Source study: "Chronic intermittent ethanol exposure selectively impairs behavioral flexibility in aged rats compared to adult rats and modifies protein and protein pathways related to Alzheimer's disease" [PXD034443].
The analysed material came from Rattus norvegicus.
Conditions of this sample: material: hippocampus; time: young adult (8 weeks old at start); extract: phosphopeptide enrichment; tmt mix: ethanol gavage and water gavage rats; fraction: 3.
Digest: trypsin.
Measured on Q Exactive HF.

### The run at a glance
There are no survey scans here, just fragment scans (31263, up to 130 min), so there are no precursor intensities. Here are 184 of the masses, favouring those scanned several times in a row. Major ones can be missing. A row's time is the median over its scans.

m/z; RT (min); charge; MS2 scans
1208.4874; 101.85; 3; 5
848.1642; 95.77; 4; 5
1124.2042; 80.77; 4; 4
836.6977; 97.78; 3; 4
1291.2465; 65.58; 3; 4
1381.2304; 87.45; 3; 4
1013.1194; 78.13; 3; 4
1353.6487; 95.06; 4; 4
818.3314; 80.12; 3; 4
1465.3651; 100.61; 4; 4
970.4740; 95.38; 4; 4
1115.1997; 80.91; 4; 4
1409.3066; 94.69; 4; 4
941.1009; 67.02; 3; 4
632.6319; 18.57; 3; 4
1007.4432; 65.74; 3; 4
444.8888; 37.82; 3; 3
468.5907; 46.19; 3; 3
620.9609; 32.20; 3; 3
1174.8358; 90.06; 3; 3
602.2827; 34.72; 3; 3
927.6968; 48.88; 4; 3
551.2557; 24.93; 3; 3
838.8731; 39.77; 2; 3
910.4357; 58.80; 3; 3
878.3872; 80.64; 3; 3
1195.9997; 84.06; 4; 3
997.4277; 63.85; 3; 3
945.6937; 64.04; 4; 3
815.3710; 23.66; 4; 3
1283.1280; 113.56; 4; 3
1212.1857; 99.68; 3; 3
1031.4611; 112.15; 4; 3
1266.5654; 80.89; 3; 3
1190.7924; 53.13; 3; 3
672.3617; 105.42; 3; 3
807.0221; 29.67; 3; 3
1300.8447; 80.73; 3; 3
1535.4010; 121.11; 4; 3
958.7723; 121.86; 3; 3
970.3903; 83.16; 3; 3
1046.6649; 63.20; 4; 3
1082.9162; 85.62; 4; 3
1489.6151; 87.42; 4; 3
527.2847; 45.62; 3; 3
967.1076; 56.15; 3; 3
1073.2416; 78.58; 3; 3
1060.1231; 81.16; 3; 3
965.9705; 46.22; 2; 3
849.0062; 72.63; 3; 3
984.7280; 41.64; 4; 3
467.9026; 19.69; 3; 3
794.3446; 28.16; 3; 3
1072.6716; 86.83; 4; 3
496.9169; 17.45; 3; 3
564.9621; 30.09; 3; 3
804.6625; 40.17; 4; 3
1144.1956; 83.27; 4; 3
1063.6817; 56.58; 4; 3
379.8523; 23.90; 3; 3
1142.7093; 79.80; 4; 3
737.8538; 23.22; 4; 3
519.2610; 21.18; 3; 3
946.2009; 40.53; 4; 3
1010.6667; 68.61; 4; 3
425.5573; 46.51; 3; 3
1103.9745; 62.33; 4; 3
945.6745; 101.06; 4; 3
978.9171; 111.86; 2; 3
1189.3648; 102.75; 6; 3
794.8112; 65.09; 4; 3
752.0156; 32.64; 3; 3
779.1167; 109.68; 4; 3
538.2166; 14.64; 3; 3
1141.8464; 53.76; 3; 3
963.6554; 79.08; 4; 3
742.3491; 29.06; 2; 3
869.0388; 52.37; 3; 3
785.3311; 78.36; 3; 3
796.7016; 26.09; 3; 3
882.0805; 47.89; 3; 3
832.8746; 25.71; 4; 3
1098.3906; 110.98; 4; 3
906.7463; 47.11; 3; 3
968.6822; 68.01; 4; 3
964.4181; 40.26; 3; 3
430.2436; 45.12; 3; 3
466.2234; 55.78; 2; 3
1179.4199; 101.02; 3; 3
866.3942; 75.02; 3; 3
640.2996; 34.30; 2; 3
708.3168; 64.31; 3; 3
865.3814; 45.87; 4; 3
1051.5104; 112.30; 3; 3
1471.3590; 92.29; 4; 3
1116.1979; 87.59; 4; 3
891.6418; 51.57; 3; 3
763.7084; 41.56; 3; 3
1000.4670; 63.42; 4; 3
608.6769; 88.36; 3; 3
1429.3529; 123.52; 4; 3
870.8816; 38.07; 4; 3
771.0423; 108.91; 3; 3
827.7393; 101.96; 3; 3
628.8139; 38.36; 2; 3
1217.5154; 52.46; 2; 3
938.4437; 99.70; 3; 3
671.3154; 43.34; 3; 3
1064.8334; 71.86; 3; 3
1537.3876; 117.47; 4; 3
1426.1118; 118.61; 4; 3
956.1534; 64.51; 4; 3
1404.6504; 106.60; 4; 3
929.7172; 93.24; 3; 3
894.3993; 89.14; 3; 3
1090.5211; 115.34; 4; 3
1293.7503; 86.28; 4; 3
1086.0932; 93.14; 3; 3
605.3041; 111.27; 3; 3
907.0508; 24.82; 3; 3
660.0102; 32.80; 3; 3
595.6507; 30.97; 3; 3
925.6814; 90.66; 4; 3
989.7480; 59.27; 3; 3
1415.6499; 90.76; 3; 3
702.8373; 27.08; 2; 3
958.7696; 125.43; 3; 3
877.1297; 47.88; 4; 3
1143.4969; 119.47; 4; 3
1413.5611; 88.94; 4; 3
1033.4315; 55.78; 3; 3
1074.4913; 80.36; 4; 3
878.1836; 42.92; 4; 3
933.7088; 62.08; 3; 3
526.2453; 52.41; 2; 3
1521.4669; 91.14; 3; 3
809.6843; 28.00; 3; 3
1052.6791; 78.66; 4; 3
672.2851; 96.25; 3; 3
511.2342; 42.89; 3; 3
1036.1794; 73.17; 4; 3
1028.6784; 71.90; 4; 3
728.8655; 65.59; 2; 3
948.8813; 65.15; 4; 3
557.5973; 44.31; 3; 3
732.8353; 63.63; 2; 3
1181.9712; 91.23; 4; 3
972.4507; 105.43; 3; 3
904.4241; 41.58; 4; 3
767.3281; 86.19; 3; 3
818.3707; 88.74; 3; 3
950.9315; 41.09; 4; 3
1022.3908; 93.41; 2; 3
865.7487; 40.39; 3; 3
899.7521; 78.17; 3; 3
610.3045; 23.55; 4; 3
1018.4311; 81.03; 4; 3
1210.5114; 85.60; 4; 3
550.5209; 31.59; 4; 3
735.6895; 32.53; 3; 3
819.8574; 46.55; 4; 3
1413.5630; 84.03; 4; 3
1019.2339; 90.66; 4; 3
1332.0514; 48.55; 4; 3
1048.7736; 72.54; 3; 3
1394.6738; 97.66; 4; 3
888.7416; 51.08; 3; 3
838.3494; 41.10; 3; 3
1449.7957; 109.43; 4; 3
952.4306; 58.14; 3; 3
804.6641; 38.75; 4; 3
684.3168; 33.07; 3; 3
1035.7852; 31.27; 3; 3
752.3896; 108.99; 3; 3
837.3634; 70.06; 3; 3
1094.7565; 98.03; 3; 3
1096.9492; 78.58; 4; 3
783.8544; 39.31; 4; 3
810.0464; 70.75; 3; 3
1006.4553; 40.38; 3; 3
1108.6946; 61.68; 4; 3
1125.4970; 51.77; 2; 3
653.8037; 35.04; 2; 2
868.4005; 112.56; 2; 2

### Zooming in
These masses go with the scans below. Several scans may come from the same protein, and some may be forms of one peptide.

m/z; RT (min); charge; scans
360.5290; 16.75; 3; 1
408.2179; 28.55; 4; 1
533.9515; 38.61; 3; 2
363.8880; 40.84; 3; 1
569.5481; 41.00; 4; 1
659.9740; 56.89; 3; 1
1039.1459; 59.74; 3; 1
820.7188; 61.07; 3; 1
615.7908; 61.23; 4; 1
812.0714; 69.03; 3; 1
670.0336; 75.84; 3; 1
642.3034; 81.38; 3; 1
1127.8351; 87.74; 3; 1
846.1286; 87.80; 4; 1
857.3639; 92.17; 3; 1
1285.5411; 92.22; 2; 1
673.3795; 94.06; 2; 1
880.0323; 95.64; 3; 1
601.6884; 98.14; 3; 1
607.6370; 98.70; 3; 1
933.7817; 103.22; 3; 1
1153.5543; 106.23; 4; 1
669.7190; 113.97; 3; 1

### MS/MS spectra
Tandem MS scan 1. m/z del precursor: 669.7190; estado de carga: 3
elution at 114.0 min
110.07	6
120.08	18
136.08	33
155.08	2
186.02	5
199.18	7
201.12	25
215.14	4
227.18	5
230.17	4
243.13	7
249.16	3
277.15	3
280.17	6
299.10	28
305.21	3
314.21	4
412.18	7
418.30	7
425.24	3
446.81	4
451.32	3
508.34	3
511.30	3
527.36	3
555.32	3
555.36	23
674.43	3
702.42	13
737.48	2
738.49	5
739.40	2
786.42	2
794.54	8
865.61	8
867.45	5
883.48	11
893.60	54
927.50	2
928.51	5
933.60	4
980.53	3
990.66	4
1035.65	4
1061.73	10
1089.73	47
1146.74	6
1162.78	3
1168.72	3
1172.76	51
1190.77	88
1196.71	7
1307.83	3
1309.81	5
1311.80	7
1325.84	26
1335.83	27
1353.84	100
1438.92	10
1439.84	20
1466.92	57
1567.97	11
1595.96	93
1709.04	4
Likeliest peptide: [TMTpro]-GK[TMTpro]VPVTYLELLS[Phospho] [firm]
Peak annotations:
186.02  y1
299.10  y2
412.18  y3
794.54  b2
893.60  b3
990.66  b4
1089.73  b5
1190.77  b6
1353.84  b7
1466.92  b8
1595.96  b9
1709.04  b10
201.12  y2-H3PO4
314.21  y3-H3PO4
1172.76  b6-H2O
1335.83  b7-H2O
865.61  a3
1061.73  a5
1162.78  a6
1325.84  a7
1438.92  a8
1567.97  a9
199.18  LL-CO internal
215.14  LE-CO internal
227.18  LL internal
243.13  LE internal
249.16  YL-CO internal
277.15  YL internal
136.08  Y immonium
305.21  whole tag

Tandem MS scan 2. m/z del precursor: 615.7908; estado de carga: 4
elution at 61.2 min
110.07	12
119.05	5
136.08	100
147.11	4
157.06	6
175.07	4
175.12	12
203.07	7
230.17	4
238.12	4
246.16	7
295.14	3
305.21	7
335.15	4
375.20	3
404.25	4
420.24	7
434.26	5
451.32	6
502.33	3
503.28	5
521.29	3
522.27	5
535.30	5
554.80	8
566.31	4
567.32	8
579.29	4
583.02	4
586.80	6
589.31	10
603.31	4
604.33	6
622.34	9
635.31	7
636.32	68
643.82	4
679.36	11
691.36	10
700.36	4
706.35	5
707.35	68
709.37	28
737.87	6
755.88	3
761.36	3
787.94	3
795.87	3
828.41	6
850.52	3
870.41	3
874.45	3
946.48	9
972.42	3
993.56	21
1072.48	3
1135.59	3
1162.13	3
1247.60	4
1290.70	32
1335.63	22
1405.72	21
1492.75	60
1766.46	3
Likeliest peptide: [TMTpro]-DTDAYSDLS[Phospho]DGEK[TMTpro]EAR [firm]
Peak annotations:
175.12  y1
246.16  y2
375.20  y3
404.25  y4++
993.56  y6
554.80  y7++
795.87  y11++
420.24  b1
521.29  b2
636.32  b3
707.35  b4
870.41  b5
1072.48  b7
589.31  y8-H3PO4++
1290.70  y9-H3PO4
1405.72  y10-H3PO4
1492.75  y11-H3PO4
828.41  y12-H3PO4++
503.28  b2-H2O
679.36  a4
175.07  SD-CO internal
203.07  SD internal
136.08  Y immonium
305.21  whole tag

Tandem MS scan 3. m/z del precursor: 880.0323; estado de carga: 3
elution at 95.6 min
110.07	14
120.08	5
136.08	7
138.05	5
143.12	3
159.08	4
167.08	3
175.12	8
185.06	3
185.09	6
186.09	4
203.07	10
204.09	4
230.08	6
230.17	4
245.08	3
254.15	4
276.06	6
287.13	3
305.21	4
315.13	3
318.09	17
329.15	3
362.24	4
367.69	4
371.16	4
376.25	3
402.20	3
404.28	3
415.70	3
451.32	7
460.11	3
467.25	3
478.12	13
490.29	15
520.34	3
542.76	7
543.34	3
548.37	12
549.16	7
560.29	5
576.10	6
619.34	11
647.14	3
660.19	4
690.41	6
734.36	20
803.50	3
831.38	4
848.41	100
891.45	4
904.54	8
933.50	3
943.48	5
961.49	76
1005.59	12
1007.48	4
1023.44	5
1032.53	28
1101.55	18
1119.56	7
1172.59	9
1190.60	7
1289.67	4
Likeliest peptide: [TMTpro]-GQEDNLASAVDATTGQEAC[Carbamidomethyl]DS[Phospho]D [firm]
Peak annotations:
576.10  y4
647.14  y5
362.24  b1
490.29  b2
619.34  b3
734.36  b4
848.41  b5
961.49  b6
1032.53  b7
1119.56  b8
1190.60  b9
1289.67  b10
203.07  y2-H3PO4
318.09  y3-H3PO4
478.12  y4-H3PO4
549.16  y5-H3PO4
831.38  b5-NH3
943.48  b6-H2O
1101.55  b8-H2O
1172.59  b9-H2O
933.50  a6
159.08  AS internal
186.09  GQ internal
230.08  DN internal
245.08  ED internal
276.06  C[Carbamidomethyl]D internal
287.13  TGQ internal
315.13  GQE internal
329.15  QEA internal
305.21  whole tag

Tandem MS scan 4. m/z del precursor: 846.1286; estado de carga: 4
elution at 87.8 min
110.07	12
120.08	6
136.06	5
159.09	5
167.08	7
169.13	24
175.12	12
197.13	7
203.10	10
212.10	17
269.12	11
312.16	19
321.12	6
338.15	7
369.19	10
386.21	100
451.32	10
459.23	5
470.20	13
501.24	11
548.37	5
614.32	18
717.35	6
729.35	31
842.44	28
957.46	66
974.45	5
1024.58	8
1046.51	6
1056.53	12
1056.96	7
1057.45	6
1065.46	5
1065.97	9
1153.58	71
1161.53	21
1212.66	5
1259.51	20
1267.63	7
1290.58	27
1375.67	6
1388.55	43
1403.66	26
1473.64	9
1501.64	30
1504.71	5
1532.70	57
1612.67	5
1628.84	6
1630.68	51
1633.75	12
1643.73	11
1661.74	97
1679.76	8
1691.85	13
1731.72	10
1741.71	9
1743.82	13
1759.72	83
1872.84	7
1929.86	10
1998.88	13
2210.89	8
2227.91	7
Likeliest peptide: [TMTpro]-EREES[Phospho]EDELEEPNGSNPVDIDIDPNR [firm]
Peak annotations:
175.12  y1
386.21  y3
501.24  y4
614.32  y5
729.35  y6
842.44  y7
957.46  y8
1056.53  y9
1153.58  y10
1267.63  y11
1259.51  b7
1388.55  b8
1501.64  b9
1630.68  b10
1759.72  b11
369.19  y3-NH3
459.23  b5-H3PO4++
1046.51  b6-H3PO4
1161.53  b7-H3PO4
1290.58  b8-H3PO4
1403.66  b9-H3PO4
1532.70  b10-H3PO4
1612.67  b10-H2O
1661.74  b11-H3PO4
1741.71  b11-H2O
1872.84  b13-H3PO4
1929.86  b14-H3PO4
2210.89  b16-H2O
1065.97  b16-H3PO4++
1473.64  a9
1731.72  a11
169.13  PV-CO internal
197.13  PV internal
212.10  PN internal
269.12  PNG internal
312.16  PVD internal
470.20  PNGSN internal

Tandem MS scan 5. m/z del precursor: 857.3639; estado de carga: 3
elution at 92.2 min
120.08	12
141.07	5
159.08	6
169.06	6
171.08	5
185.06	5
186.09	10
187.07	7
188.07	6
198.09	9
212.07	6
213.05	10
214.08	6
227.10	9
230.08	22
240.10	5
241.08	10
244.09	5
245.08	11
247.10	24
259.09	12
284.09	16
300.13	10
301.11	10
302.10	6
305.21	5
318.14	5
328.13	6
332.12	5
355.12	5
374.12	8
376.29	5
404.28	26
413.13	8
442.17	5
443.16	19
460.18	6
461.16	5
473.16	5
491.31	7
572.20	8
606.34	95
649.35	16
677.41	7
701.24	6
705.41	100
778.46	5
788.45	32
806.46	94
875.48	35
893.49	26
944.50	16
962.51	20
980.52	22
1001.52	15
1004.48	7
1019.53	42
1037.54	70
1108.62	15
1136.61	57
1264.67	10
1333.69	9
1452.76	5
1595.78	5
Likeliest peptide: [TMTpro]-VSDVTSSGVQS[Phospho]FDEEEGDANN [firm]
Peak annotations:
247.10  y2
318.14  y3
404.28  b1
491.31  b2
606.34  b3
705.41  b4
806.46  b5
893.49  b6
980.52  b7
1037.54  b8
1136.61  b9
1264.67  b10
230.08  y2-NH3
301.11  y3-NH3
473.16  y5-NH3
788.45  b5-H2O
875.48  b6-H2O
962.51  b7-H2O
1019.53  b8-H2O
1333.69  b11-H3PO4
1595.78  b13-H3PO4
376.29  a1
677.41  a4
778.46  a5
1108.62  a9
159.08  EG-CO internal
169.06  EG-H2O internal
186.09  AN internal
187.07  EG internal
241.08  EE-H2O internal
244.09  GDA internal
245.08  DE internal
259.09  EE internal
284.09  EGD-H2O internal
302.10  EGD internal
374.12  DEE internal
120.08  F immonium
305.21  whole tag

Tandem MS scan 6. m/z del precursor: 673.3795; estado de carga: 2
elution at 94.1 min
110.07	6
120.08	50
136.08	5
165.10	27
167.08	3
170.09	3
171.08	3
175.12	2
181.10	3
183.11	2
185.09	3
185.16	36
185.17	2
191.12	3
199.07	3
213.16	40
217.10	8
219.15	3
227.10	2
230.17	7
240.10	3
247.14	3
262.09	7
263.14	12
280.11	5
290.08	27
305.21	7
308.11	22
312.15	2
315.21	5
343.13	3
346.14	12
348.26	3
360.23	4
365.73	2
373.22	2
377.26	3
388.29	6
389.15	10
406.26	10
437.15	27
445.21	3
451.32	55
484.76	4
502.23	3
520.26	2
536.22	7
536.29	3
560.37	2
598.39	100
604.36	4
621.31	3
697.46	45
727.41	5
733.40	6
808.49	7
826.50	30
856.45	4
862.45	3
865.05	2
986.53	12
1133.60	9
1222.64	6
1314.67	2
Likeliest peptide: LVFC[Carbamidomethyl]EVFK[TMTpro] [firm]
Peak annotations:
451.32  y1
598.39  y2
697.46  y3
826.50  y4
986.53  y5
1133.60  y6
213.16  b2
360.23  b3
520.26  b4
808.49  y4-H2O
484.76  y5-H2O++
185.16  a2
219.15  VF-CO internal
247.14  VF internal
262.09  C[Carbamidomethyl]E-CO internal
280.11  FC[Carbamidomethyl]-CO internal
290.08  C[Carbamidomethyl]E internal
308.11  FC[Carbamidomethyl] internal
389.15  C[Carbamidomethyl]EV internal
437.15  FC[Carbamidomethyl]E internal
536.22  VFC[Carbamidomethyl]E internal
120.08  F immonium
305.21  whole tag

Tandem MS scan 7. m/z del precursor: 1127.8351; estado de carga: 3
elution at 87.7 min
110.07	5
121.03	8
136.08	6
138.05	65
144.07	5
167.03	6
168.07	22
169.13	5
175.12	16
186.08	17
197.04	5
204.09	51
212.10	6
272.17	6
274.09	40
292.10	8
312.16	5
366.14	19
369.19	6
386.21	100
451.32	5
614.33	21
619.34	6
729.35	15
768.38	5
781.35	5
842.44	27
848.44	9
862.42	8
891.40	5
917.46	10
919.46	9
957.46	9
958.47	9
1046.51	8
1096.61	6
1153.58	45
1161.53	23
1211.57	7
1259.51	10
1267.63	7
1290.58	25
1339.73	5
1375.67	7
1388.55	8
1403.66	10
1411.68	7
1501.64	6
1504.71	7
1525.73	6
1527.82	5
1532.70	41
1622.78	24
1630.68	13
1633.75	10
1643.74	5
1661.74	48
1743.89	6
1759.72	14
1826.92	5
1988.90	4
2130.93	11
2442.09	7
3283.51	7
The same neutral mass as scan 4, at another charge and at about the same time. Shared peaks include that scan's y1, y3, y5, y6, y7, y8, y10 and y11.
Likeliest peptide: [TMTpro]-EREES[Phospho]EDELEEPNGSNPVDIDIDPNR [firm]
Peak annotations:
175.12  y1
386.21  y3
614.33  y5
729.35  y6
842.44  y7
957.46  y8
1153.58  y10
1267.63  y11
1411.68  y13
1525.73  y14
1622.78  y15
848.44  b4
1259.51  b7
1388.55  b8
1501.64  b9
1630.68  b10
1759.72  b11
369.19  y3-NH3
917.46  b5-H3PO4
1046.51  b6-H3PO4
1161.53  b7-H3PO4
1290.58  b8-H3PO4
1403.66  b9-H3PO4
1532.70  b10-H3PO4
1661.74  b11-H3PO4
2130.93  b16-H3PO4
2442.09  b19-H3PO4
212.10  PN internal
312.16  PVD internal
958.47  y8 isotope

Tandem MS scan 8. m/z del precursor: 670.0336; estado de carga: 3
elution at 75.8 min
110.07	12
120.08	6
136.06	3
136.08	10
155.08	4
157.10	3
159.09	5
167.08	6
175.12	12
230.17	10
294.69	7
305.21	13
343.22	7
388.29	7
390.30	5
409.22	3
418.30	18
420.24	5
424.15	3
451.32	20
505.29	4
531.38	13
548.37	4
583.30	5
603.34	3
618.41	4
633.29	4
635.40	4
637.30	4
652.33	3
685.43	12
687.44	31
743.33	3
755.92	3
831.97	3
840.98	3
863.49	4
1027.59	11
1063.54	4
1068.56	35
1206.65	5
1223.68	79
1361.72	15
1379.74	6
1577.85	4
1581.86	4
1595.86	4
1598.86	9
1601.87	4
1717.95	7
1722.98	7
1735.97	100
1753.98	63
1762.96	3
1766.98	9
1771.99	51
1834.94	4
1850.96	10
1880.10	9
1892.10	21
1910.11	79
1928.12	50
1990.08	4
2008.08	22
Likeliest peptide: [TMTpro]-LLSS[Phospho]PGK[TMTpro]NNSFR [firm]
Peak annotations:
175.12  y1
409.22  y3
637.30  y5
1223.68  y8
418.30  b1
531.38  b2
618.41  b3
1206.65  y8-NH3
603.34  y8-H2O++
1379.74  y10-H3PO4
687.44  b4-H3PO4
1581.86  b9-H2O
390.30  a1
2008.08  parent
120.08  F immonium
305.21  whole tag

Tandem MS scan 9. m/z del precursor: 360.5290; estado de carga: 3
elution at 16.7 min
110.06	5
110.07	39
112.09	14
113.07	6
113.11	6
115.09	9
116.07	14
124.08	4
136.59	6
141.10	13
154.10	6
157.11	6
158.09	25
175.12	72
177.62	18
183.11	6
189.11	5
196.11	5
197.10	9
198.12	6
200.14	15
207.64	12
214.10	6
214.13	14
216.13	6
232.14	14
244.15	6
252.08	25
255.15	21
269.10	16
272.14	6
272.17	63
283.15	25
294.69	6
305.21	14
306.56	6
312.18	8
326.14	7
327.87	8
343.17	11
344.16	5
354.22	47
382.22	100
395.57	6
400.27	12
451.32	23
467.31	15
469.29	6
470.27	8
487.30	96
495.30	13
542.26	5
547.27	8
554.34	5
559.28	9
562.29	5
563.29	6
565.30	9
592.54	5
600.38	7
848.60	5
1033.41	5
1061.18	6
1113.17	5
Likeliest peptide: none found

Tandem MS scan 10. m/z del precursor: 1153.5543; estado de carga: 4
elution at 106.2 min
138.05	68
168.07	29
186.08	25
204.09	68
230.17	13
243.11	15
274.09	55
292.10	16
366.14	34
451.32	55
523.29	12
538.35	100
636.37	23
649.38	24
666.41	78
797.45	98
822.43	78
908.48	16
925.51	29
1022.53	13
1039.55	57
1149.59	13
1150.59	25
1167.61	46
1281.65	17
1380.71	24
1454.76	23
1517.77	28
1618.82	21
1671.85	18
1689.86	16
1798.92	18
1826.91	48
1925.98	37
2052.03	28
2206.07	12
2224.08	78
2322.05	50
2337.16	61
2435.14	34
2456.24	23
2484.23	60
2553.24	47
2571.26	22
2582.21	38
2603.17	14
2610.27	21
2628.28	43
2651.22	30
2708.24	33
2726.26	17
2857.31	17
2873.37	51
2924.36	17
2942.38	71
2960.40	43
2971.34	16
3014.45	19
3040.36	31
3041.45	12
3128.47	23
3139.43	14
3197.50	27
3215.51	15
Likeliest peptide: [TMTpro]-SMIGEPTNFVHTAHVGS[Phospho]GDLFSGMNSVSSIQNQMQSK[TMTpro] [good]
Peak annotations:
451.32  y1
538.35  y2
666.41  y3
797.45  y4
925.51  y5
1039.55  y6
1167.61  y7
1454.76  y10
523.29  b2
636.37  b3
822.43  b5
1281.65  b9
1380.71  b10
1517.77  b11
1618.82  b12
1689.86  b13
1826.91  b14
1925.98  b15
2322.05  b19
2435.14  b20
2582.21  b21
2726.26  b23
2857.31  b24
2971.34  b25
649.38  y3-NH3
908.48  y5-NH3
1022.53  y6-NH3
1149.59  y7-H2O
1150.59  y7-NH3
1671.85  b13-H2O
2052.03  b17-H3PO4
2224.08  b19-H3PO4
2337.16  b20-H3PO4
2484.23  b21-H3PO4
2571.26  b22-H3PO4
2651.22  b22-H2O
2628.28  b23-H3PO4
2708.24  b23-H2O
2873.37  b25-H3PO4
2960.40  b26-H3PO4
3040.36  b26-H2O
3139.43  b27-H2O
1798.92  a14
243.11  QN internal

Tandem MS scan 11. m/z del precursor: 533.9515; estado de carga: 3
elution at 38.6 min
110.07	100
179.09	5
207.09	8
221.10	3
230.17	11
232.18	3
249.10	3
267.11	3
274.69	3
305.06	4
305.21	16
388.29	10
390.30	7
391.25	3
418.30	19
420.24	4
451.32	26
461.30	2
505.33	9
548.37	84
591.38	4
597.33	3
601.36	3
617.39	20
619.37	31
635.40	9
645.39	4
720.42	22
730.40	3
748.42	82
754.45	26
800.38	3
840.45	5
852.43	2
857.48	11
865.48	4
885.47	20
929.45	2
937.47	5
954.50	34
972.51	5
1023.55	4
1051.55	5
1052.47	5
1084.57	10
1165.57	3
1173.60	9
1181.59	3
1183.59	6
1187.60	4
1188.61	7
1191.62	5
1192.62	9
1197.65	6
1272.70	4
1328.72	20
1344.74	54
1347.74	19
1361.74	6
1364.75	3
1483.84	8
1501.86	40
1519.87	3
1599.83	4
Likeliest peptide: [TMTpro]-ISNEHS[Phospho]PK[TMTpro] [firm]
Peak annotations:
451.32  y1
548.37  y2
274.69  y2++
852.43  y4
418.30  b1
505.33  b2
619.37  b3
748.42  b4
885.47  b5
1052.47  b6
617.39  y3-H3PO4
754.45  y4-H3PO4
1084.57  y7-H3PO4
601.36  b3-H2O
730.40  b4-H2O
954.50  b6-H3PO4
1051.55  b7-H3PO4
390.30  a1
591.38  a3
720.42  a4
857.48  a5
1599.83  parent
249.10  EH-H2O internal
267.11  EH internal
305.06  HS[Phospho] internal
110.07  H immonium
305.21  whole tag

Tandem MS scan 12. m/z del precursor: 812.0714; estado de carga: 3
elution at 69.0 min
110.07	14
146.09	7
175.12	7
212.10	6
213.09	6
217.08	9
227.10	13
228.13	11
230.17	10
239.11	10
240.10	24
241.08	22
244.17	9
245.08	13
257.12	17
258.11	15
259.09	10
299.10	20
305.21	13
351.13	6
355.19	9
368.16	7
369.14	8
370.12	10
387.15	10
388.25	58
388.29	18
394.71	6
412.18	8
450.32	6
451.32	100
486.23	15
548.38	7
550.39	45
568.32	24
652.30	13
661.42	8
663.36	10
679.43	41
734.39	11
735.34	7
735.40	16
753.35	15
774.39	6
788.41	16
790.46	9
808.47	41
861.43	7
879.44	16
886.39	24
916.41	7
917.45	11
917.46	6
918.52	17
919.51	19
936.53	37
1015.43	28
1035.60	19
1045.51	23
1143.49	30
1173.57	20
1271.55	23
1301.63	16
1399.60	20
Likeliest peptide: [TMTpro]-T[Phospho]PSTDEQQQVQEEVK[TMTpro] [firm]
Peak annotations:
451.32  y1
550.39  y2
679.43  y3
808.47  y4
936.53  y5
1035.60  y6
486.23  b1
886.39  b5
1015.43  b6
1143.49  b7
1271.55  b8
1399.60  b9
661.42  y3-H2O
790.46  y4-H2O
918.52  y5-H2O
919.51  y5-NH3
652.30  b3-H2O
753.35  b4-H2O
788.41  b5-H3PO4
917.46  b6-H3PO4
1045.51  b7-H3PO4
1173.57  b8-H3PO4
1301.63  b9-H3PO4
217.08  TD internal
228.13  QV internal
240.10  EQ-H2O internal
241.08  EE-H2O internal
245.08  DE internal
257.12  QQ internal
258.11  EQ internal
259.09  EE internal
369.14  QEE-H2O internal
387.15  QEE internal
305.21  whole tag

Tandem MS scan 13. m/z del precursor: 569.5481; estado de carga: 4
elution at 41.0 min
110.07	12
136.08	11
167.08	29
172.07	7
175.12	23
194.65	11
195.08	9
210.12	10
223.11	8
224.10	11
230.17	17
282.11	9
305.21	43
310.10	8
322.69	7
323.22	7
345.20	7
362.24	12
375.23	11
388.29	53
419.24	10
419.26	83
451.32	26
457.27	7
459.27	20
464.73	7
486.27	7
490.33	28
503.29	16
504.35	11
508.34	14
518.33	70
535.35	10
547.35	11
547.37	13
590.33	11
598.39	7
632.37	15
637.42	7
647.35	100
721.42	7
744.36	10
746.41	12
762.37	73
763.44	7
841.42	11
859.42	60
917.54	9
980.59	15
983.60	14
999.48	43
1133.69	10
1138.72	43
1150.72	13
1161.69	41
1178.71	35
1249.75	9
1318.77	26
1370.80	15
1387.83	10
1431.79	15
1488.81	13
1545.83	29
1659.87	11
Likeliest peptide: [TMTpro]-GGVNGGK[TMTpro]AS[Phospho]PDGSQTVR [firm]
Peak annotations:
175.12  y1
375.23  y3
503.29  y4
590.33  y5
647.35  y6
762.37  y7
859.42  y8
362.24  b1
419.26  b2
518.33  b3
632.37  b4
746.41  b6
1178.71  b7
1249.75  b8
486.27  y4-NH3
744.36  y7-H2O
841.42  y8-H2O
464.73  y9-H3PO4++
999.48  y10-H3PO4
1431.79  y11-H3PO4
1488.81  y12-H3PO4
1545.83  y13-H3PO4
1659.87  y14-H3PO4
1161.69  b7-NH3
1318.77  b9-H3PO4
490.33  a3
1150.72  a7
172.07  NG internal
504.35  K[TMTpro]A internal
547.35  GGK[TMTpro] internal
305.21  whole tag

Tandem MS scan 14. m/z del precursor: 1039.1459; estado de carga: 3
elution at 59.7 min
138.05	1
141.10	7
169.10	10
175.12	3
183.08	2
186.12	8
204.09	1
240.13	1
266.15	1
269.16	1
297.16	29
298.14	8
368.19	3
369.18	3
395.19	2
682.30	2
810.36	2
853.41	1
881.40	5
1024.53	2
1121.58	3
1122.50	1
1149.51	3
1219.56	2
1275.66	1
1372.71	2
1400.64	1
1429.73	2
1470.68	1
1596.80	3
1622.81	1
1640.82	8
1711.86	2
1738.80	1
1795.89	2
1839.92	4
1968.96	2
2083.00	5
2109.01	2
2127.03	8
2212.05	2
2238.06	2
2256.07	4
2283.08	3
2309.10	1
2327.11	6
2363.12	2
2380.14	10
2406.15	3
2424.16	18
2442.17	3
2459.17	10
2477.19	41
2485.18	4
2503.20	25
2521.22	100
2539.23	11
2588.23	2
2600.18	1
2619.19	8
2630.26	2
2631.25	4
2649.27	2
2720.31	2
Likeliest peptide: [Acetyl]-SAPAQPPAEGTEGAAPGGGPPGPPPNTTS[Phospho]NRR [tentative] or [Acetyl]-SAPAQPPAEGTEGAAPGGGPPGPPPNTT[Phospho]SNRR [speculative] or [Acetyl]-SAPAQPPAEGTEGAAPGGGPPGPPPNT[Phospho]TSNRR [speculative]
Peak annotations for the first candidate:
175.12  y1
1122.50  y9
1219.56  y10
1470.68  y13
1738.80  y17
2619.19  y27
298.14  b3
369.18  b4
1024.53  y9-H3PO4
1121.58  y10-H3PO4
1275.66  y12-H3PO4
1372.71  y13-H3PO4
1429.73  y14-H3PO4
1640.82  y17-H3PO4
1711.86  y18-H3PO4
1839.92  y20-H3PO4
1968.96  y21-H3PO4
2127.03  y23-H3PO4
2256.07  y24-H3PO4
2327.11  y25-H3PO4
2424.16  y26-H3PO4
2521.22  y27-H3PO4
2649.27  y28-H3PO4
2720.31  y29-H3PO4
1400.64  y29-H2O++
183.08  b2-H2O
141.10  AP-CO internal
169.10  AP internal
240.13  APA internal
266.15  PPA internal
297.16  PAQ internal
368.19  APAQ internal
395.19  PPAE internal

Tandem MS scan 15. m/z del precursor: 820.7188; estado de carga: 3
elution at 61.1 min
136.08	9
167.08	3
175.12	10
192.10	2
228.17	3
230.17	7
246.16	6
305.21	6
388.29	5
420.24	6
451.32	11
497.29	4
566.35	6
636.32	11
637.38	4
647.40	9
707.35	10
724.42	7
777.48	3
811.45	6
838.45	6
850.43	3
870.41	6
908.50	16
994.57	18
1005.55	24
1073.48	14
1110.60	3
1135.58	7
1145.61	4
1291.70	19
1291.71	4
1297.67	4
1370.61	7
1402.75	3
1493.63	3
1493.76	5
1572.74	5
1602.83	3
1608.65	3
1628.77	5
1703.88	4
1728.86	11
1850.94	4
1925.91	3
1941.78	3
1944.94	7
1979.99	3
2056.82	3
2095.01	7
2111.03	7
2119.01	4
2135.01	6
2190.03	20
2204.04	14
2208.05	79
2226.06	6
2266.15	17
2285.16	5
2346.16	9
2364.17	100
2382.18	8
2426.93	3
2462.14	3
The same neutral mass as scan 2, at another charge and at about the same time. A modification may sit on another residue here, which would move the fragments between the two sites. The peaks in common include scan 2's b1, b3, b4, b5, y1 and y2.
Likeliest peptide: [TMTpro]-DTDAYS[Phospho]DLSDGEK[TMTpro]EAR [tentative] or [TMTpro]-DTDAYSDLS[Phospho]DGEK[TMTpro]EAR [speculative]
Peak annotations for the first candidate:
175.12  y1
246.16  y2
497.29  y6++
420.24  b1
636.32  b3
707.35  b4
870.41  b5
136.08  Y immonium
305.21  whole tag

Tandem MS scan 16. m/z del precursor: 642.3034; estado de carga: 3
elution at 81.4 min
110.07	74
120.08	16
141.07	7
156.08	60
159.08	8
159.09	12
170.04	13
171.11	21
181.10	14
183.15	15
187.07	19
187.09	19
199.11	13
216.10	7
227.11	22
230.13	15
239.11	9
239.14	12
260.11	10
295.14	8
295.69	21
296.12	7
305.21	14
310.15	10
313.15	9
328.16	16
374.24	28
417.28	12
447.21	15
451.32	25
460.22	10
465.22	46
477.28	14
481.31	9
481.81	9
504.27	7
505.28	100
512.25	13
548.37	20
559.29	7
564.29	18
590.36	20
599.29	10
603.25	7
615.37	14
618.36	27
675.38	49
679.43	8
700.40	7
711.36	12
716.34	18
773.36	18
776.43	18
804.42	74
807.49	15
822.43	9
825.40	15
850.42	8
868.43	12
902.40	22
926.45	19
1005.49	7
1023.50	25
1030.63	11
Likeliest peptide: [TMTpro]-S[Phospho]MIGEPTNFVHTAH [firm]
Peak annotations:
156.08  y1
227.11  y2
328.16  y3
465.22  y4
564.29  y5
711.36  y6
825.40  y7
926.45  y8
1023.50  y9
512.25  y9++
603.25  b2
716.34  b3
773.36  b4
902.40  b5
310.15  y3-H2O
447.21  y4-H2O
1005.49  y9-H2O
505.28  b2-H3PO4
618.36  b3-H3PO4
675.38  b4-H3PO4
804.42  b5-H3PO4
159.08  GE-CO internal
171.11  IG internal
181.10  PT-H2O internal
187.07  GE internal
199.11  PT internal
216.10  TN internal
239.11  HT internal
295.14  PTN-H2O internal
313.15  PTN internal
460.22  PTNF internal
559.29  PTNFV internal
110.07  H immonium
120.08  F immonium
305.21  whole tag

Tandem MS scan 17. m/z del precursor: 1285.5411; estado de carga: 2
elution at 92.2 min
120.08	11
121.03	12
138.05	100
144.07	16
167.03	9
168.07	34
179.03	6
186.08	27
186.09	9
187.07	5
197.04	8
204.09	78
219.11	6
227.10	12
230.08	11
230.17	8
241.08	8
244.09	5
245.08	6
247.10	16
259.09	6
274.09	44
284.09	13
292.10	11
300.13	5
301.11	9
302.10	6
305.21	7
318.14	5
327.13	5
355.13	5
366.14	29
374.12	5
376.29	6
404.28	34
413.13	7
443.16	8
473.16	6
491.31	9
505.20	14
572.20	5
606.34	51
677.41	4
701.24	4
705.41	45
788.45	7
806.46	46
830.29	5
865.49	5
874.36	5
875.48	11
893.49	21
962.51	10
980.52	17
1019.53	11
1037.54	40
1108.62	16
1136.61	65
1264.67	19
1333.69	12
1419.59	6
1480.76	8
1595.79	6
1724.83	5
The same neutral mass as scan 5, at another charge and at about the same time. Shared peaks include that scan's b5, b6, b7, b8, b9, b10, y2 and y3.
Likeliest peptide: [TMTpro]-VSDVTSSGVQS[Phospho]FDEEEGDANN [firm]
Peak annotations:
247.10  y2
318.14  y3
404.28  b1
491.31  b2
606.34  b3
705.41  b4
806.46  b5
893.49  b6
980.52  b7
1037.54  b8
1136.61  b9
1264.67  b10
230.08  y2-NH3
301.11  y3-NH3
473.16  y5-NH3
788.45  b5-H2O
875.48  b6-H2O
962.51  b7-H2O
1019.53  b8-H2O
1333.69  b11-H3PO4
1480.76  b12-H3PO4
1595.79  b13-H3PO4
1724.83  b14-H3PO4
376.29  a1
677.41  a4
865.49  a6
1108.62  a9
186.09  AN internal
187.07  EG internal
241.08  EE-H2O internal
244.09  GDA internal
245.08  DE internal
259.09  EE internal
284.09  EGD-H2O internal
302.10  EGD internal
374.12  DEE internal
120.08  F immonium
305.21  whole tag

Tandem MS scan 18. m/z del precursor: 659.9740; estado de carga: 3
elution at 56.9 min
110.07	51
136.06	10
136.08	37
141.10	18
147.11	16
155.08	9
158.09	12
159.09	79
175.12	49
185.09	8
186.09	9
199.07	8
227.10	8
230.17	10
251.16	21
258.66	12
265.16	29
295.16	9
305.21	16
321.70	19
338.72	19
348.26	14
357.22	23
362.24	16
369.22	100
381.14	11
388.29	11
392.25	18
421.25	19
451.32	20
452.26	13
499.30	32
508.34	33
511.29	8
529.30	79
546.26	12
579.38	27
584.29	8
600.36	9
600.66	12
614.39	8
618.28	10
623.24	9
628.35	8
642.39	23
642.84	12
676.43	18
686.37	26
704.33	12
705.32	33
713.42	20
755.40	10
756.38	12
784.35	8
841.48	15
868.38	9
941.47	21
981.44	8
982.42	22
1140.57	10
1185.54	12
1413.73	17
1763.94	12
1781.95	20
Likeliest peptide: [TMTpro]-SHIAQWS[Phospho]PHT[Phospho]PPR [firm]
Peak annotations:
175.12  y1
369.22  y3
784.35  y6
392.25  b1
529.30  b2
265.16  b2++
642.39  b3
321.70  b3++
713.42  b4
357.22  b4++
841.48  b5
421.25  b5++
158.09  y1-NH3
452.26  y4-H3PO4
295.16  y5-H3PO4++
686.37  y6-H3PO4
511.29  b2-H2O
614.39  a3
110.07  H immonium
159.09  W immonium
305.21  whole tag

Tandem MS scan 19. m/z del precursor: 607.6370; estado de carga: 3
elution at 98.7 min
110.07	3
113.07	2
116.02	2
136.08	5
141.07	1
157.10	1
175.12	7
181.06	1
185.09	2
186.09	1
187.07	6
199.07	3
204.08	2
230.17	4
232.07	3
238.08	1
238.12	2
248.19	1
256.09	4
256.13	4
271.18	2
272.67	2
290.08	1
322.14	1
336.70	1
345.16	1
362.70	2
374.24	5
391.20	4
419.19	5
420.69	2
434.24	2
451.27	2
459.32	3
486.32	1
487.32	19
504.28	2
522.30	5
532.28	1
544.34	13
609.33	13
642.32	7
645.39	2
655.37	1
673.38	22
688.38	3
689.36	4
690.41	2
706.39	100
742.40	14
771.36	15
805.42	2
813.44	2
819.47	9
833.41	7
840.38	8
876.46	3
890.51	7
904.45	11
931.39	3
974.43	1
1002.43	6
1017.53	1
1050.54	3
Likeliest peptide: [TMTpro]-S[Phospho]IGEC[Carbamidomethyl]ALPSAYIR [firm]
Peak annotations:
175.12  y1
451.27  y3
522.30  y4
609.33  y5
706.39  y6
819.47  y7
890.51  y8
1050.54  y9
642.32  b3
771.36  b4
931.39  b5
1002.43  b6
271.18  y2-NH3
434.24  y3-NH3
688.38  y6-H2O
689.36  y6-NH3
487.32  b2-H3PO4
544.34  b3-H3PO4
673.38  b4-H3PO4
833.41  b5-H3PO4
904.45  b6-H3PO4
1017.53  b7-H3PO4
974.43  a6
157.10  PS-CO internal
185.09  PS internal
187.07  GE internal
204.08  C[Carbamidomethyl]A-CO internal
232.07  C[Carbamidomethyl]A internal
238.12  PSA-H2O internal
256.13  PSA internal
290.08  EC[Carbamidomethyl] internal
322.14  SAY internal
345.16  C[Carbamidomethyl]AL internal
419.19  PSAY internal
532.28  PSAYI internal
136.08  Y immonium

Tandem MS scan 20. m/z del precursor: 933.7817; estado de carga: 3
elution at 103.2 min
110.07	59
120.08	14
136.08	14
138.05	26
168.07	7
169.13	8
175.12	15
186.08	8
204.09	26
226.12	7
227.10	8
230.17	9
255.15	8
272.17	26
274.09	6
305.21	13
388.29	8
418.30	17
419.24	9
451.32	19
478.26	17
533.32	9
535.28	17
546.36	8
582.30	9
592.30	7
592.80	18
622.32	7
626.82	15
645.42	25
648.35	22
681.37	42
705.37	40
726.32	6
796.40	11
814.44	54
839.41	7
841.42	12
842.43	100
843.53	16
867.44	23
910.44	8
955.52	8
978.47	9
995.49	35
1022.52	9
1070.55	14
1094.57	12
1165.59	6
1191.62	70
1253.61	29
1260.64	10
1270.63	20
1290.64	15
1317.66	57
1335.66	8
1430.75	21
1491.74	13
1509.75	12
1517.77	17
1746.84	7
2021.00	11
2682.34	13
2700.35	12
Likeliest peptide: no reliable match

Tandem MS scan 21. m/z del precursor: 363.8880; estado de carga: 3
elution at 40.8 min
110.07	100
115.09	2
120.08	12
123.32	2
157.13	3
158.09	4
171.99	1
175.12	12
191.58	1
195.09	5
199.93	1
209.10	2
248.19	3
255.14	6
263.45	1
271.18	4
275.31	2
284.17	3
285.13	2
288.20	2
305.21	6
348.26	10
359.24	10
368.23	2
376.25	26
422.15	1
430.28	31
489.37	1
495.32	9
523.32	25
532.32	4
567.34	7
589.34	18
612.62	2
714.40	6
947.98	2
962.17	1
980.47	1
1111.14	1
Likeliest peptide: [TMTpro]-AFHAALR [firm]
Peak annotations:
175.12  y1
288.20  y2
359.24  y3
430.28  y4
567.34  y5
284.17  y5++
714.40  y6
376.25  b1
523.32  b2
158.09  y1-NH3
271.18  y2-NH3
348.26  a1
495.32  a2
209.10  HA internal
285.13  FH internal
110.07  H immonium
120.08  F immonium
305.21  whole tag

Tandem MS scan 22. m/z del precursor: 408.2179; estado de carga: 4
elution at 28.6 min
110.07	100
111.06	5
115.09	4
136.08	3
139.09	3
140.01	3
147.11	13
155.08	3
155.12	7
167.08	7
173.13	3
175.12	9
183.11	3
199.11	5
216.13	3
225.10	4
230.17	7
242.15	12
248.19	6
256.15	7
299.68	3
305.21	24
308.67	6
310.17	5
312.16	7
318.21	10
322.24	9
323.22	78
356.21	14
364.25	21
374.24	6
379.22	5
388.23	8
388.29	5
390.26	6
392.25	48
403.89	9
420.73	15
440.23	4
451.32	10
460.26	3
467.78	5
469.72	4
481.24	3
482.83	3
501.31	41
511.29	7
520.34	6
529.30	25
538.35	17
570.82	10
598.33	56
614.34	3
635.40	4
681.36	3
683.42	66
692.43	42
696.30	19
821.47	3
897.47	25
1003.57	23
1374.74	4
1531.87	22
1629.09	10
Likeliest peptide: [TMTpro]-SHS[Phospho]LEGPSK[TMTpro] [firm]
Peak annotations:
451.32  y1
538.35  y2
635.40  y3
318.21  y3++
692.43  y4
821.47  y5
467.78  y6++
392.25  b1
529.30  b2
696.30  b3
469.72  b5++
520.34  y2-H2O
1003.57  y7-H3PO4
570.82  y8-H3PO4++
511.29  b2-H2O
256.15  b2-H2O++
598.33  b3-H3PO4
356.21  b4-H3PO4++
420.73  b5-H3PO4++
897.47  b6-H3PO4
364.25  a1
501.31  a2
155.08  GP internal
110.07  H immonium
305.21  whole tag

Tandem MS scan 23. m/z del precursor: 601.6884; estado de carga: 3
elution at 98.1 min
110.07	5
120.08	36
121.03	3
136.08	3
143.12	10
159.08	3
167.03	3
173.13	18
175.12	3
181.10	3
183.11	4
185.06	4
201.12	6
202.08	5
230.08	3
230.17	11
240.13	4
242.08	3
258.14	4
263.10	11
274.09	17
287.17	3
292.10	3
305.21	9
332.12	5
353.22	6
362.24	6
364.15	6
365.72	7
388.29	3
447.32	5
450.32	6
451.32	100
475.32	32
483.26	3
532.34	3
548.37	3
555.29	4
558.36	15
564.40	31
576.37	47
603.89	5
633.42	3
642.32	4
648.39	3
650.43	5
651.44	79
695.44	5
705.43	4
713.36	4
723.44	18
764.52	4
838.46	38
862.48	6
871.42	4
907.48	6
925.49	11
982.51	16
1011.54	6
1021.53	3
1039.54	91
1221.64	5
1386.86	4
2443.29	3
Likeliest peptide: [TMTpro]-GITFDSGGISIK[TMTpro] [firm]
Peak annotations:
451.32  y1
564.40  y2
651.44  y3
764.52  y4
362.24  b1
475.32  b2
576.37  b3
723.44  b4
838.46  b5
925.49  b6
982.51  b7
1039.54  b8
633.42  y3-H2O
558.36  b3-H2O
705.43  b4-H2O
907.48  b6-H2O
1021.53  b8-H2O
1221.64  b10-H2O
447.32  a2
548.37  a3
695.44  a4
1011.54  a8
173.13  IS-CO internal
183.11  IS-H2O internal
201.12  IS internal
202.08  SGG internal
240.13  GIS-H2O internal
258.14  GIS internal
263.10  FD internal
364.15  TFD internal
120.08  F immonium
305.21  whole tag

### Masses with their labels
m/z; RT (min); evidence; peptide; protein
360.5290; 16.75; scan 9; unknown; -
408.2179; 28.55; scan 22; [TMTpro]-SHS[Phospho]LEGPSK[TMTpro]; a variant or close relative of Dlgap1
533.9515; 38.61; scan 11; [TMTpro]-ISNEHS[Phospho]PK[TMTpro]; Dlgap1
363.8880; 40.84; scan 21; [TMTpro]-AFHAALR; Arpc5l
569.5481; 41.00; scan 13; [TMTpro]-GGVNGGK[TMTpro]AS[Phospho]PDGSQTVR; Dlgap1
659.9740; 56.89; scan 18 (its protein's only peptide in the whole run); [TMTpro]-SHIAQWS[Phospho]PHT[Phospho]PPR; Il6st (rests on one peptide)
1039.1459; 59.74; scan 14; [Acetyl]-SAPAQPPAEGTEGAAPGGGPPGPPPNTTS[Phospho]NRR (site uncertain); Vamp1
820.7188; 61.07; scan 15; [TMTpro]-DTDAYS[Phospho]DLSDGEK[TMTpro]EAR (site uncertain); Fam131b
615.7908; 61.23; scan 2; [TMTpro]-DTDAYSDLS[Phospho]DGEK[TMTpro]EAR; Fam131b
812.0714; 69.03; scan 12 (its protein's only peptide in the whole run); [TMTpro]-T[Phospho]PSTDEQQQVQEEVK[TMTpro]; C9h2orf88 (rests on one peptide)
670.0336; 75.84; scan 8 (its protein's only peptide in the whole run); [TMTpro]-LLSS[Phospho]PGK[TMTpro]NNSFR; Slc4a8 (rests on one peptide)
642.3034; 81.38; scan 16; [TMTpro]-S[Phospho]MIGEPTNFVHTAH; Cdc42se2
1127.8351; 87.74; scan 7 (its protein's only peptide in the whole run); [TMTpro]-EREES[Phospho]EDELEEPNGSNPVDIDIDPNR; REST corepressor 1 (Predicted), isoform CRA_b (A6KBP7) (rests on one peptide)
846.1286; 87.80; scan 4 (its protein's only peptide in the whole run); [TMTpro]-EREES[Phospho]EDELEEPNGSNPVDIDIDPNR; REST corepressor 1 (Predicted), isoform CRA_b (A6KBP7) (rests on one peptide)
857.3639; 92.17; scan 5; [TMTpro]-VSDVTSSGVQS[Phospho]FDEEEGDANN; Fam131b
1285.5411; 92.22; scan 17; [TMTpro]-VSDVTSSGVQS[Phospho]FDEEEGDANN; Fam131b
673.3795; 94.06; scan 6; LVFC[Carbamidomethyl]EVFK[TMTpro]; Glul
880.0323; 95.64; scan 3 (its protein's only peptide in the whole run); [TMTpro]-GQEDNLASAVDATTGQEAC[Carbamidomethyl]DS[Phospho]D; Ccdc12 (rests on one peptide)
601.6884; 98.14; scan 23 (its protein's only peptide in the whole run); [TMTpro]-GITFDSGGISIK[TMTpro]; Lap3 (rests on one peptide)
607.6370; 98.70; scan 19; [TMTpro]-S[Phospho]IGEC[Carbamidomethyl]ALPSAYIR; Ralgapa1
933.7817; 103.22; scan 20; unknown; -
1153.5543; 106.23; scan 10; [TMTpro]-SMIGEPTNFVHTAHVGS[Phospho]GDLFSGMNSVSSIQNQMQSK[TMTpro]; Cdc42se2
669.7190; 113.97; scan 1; [TMTpro]-GK[TMTpro]VPVTYLELLS[Phospho]; Sh3glb2

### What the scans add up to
- Scans 2, 5, 15 and 17: 2 peptides of Protein FAM131B (Fam131b, Q568Z1). These scans cover residues 109-124 and 312-332 of its 332 residues.
- Scans 10 and 16: 2 peptides of CDC42 small effector protein 2 (Cdc42se2, A1L1K4). These scans cover residues 26-62 of its 83 residues.
- Scans 11, 13 and 22: 3 peptides of Disks large-associated protein 1 (Dlgap1, P97836) or of its close relatives.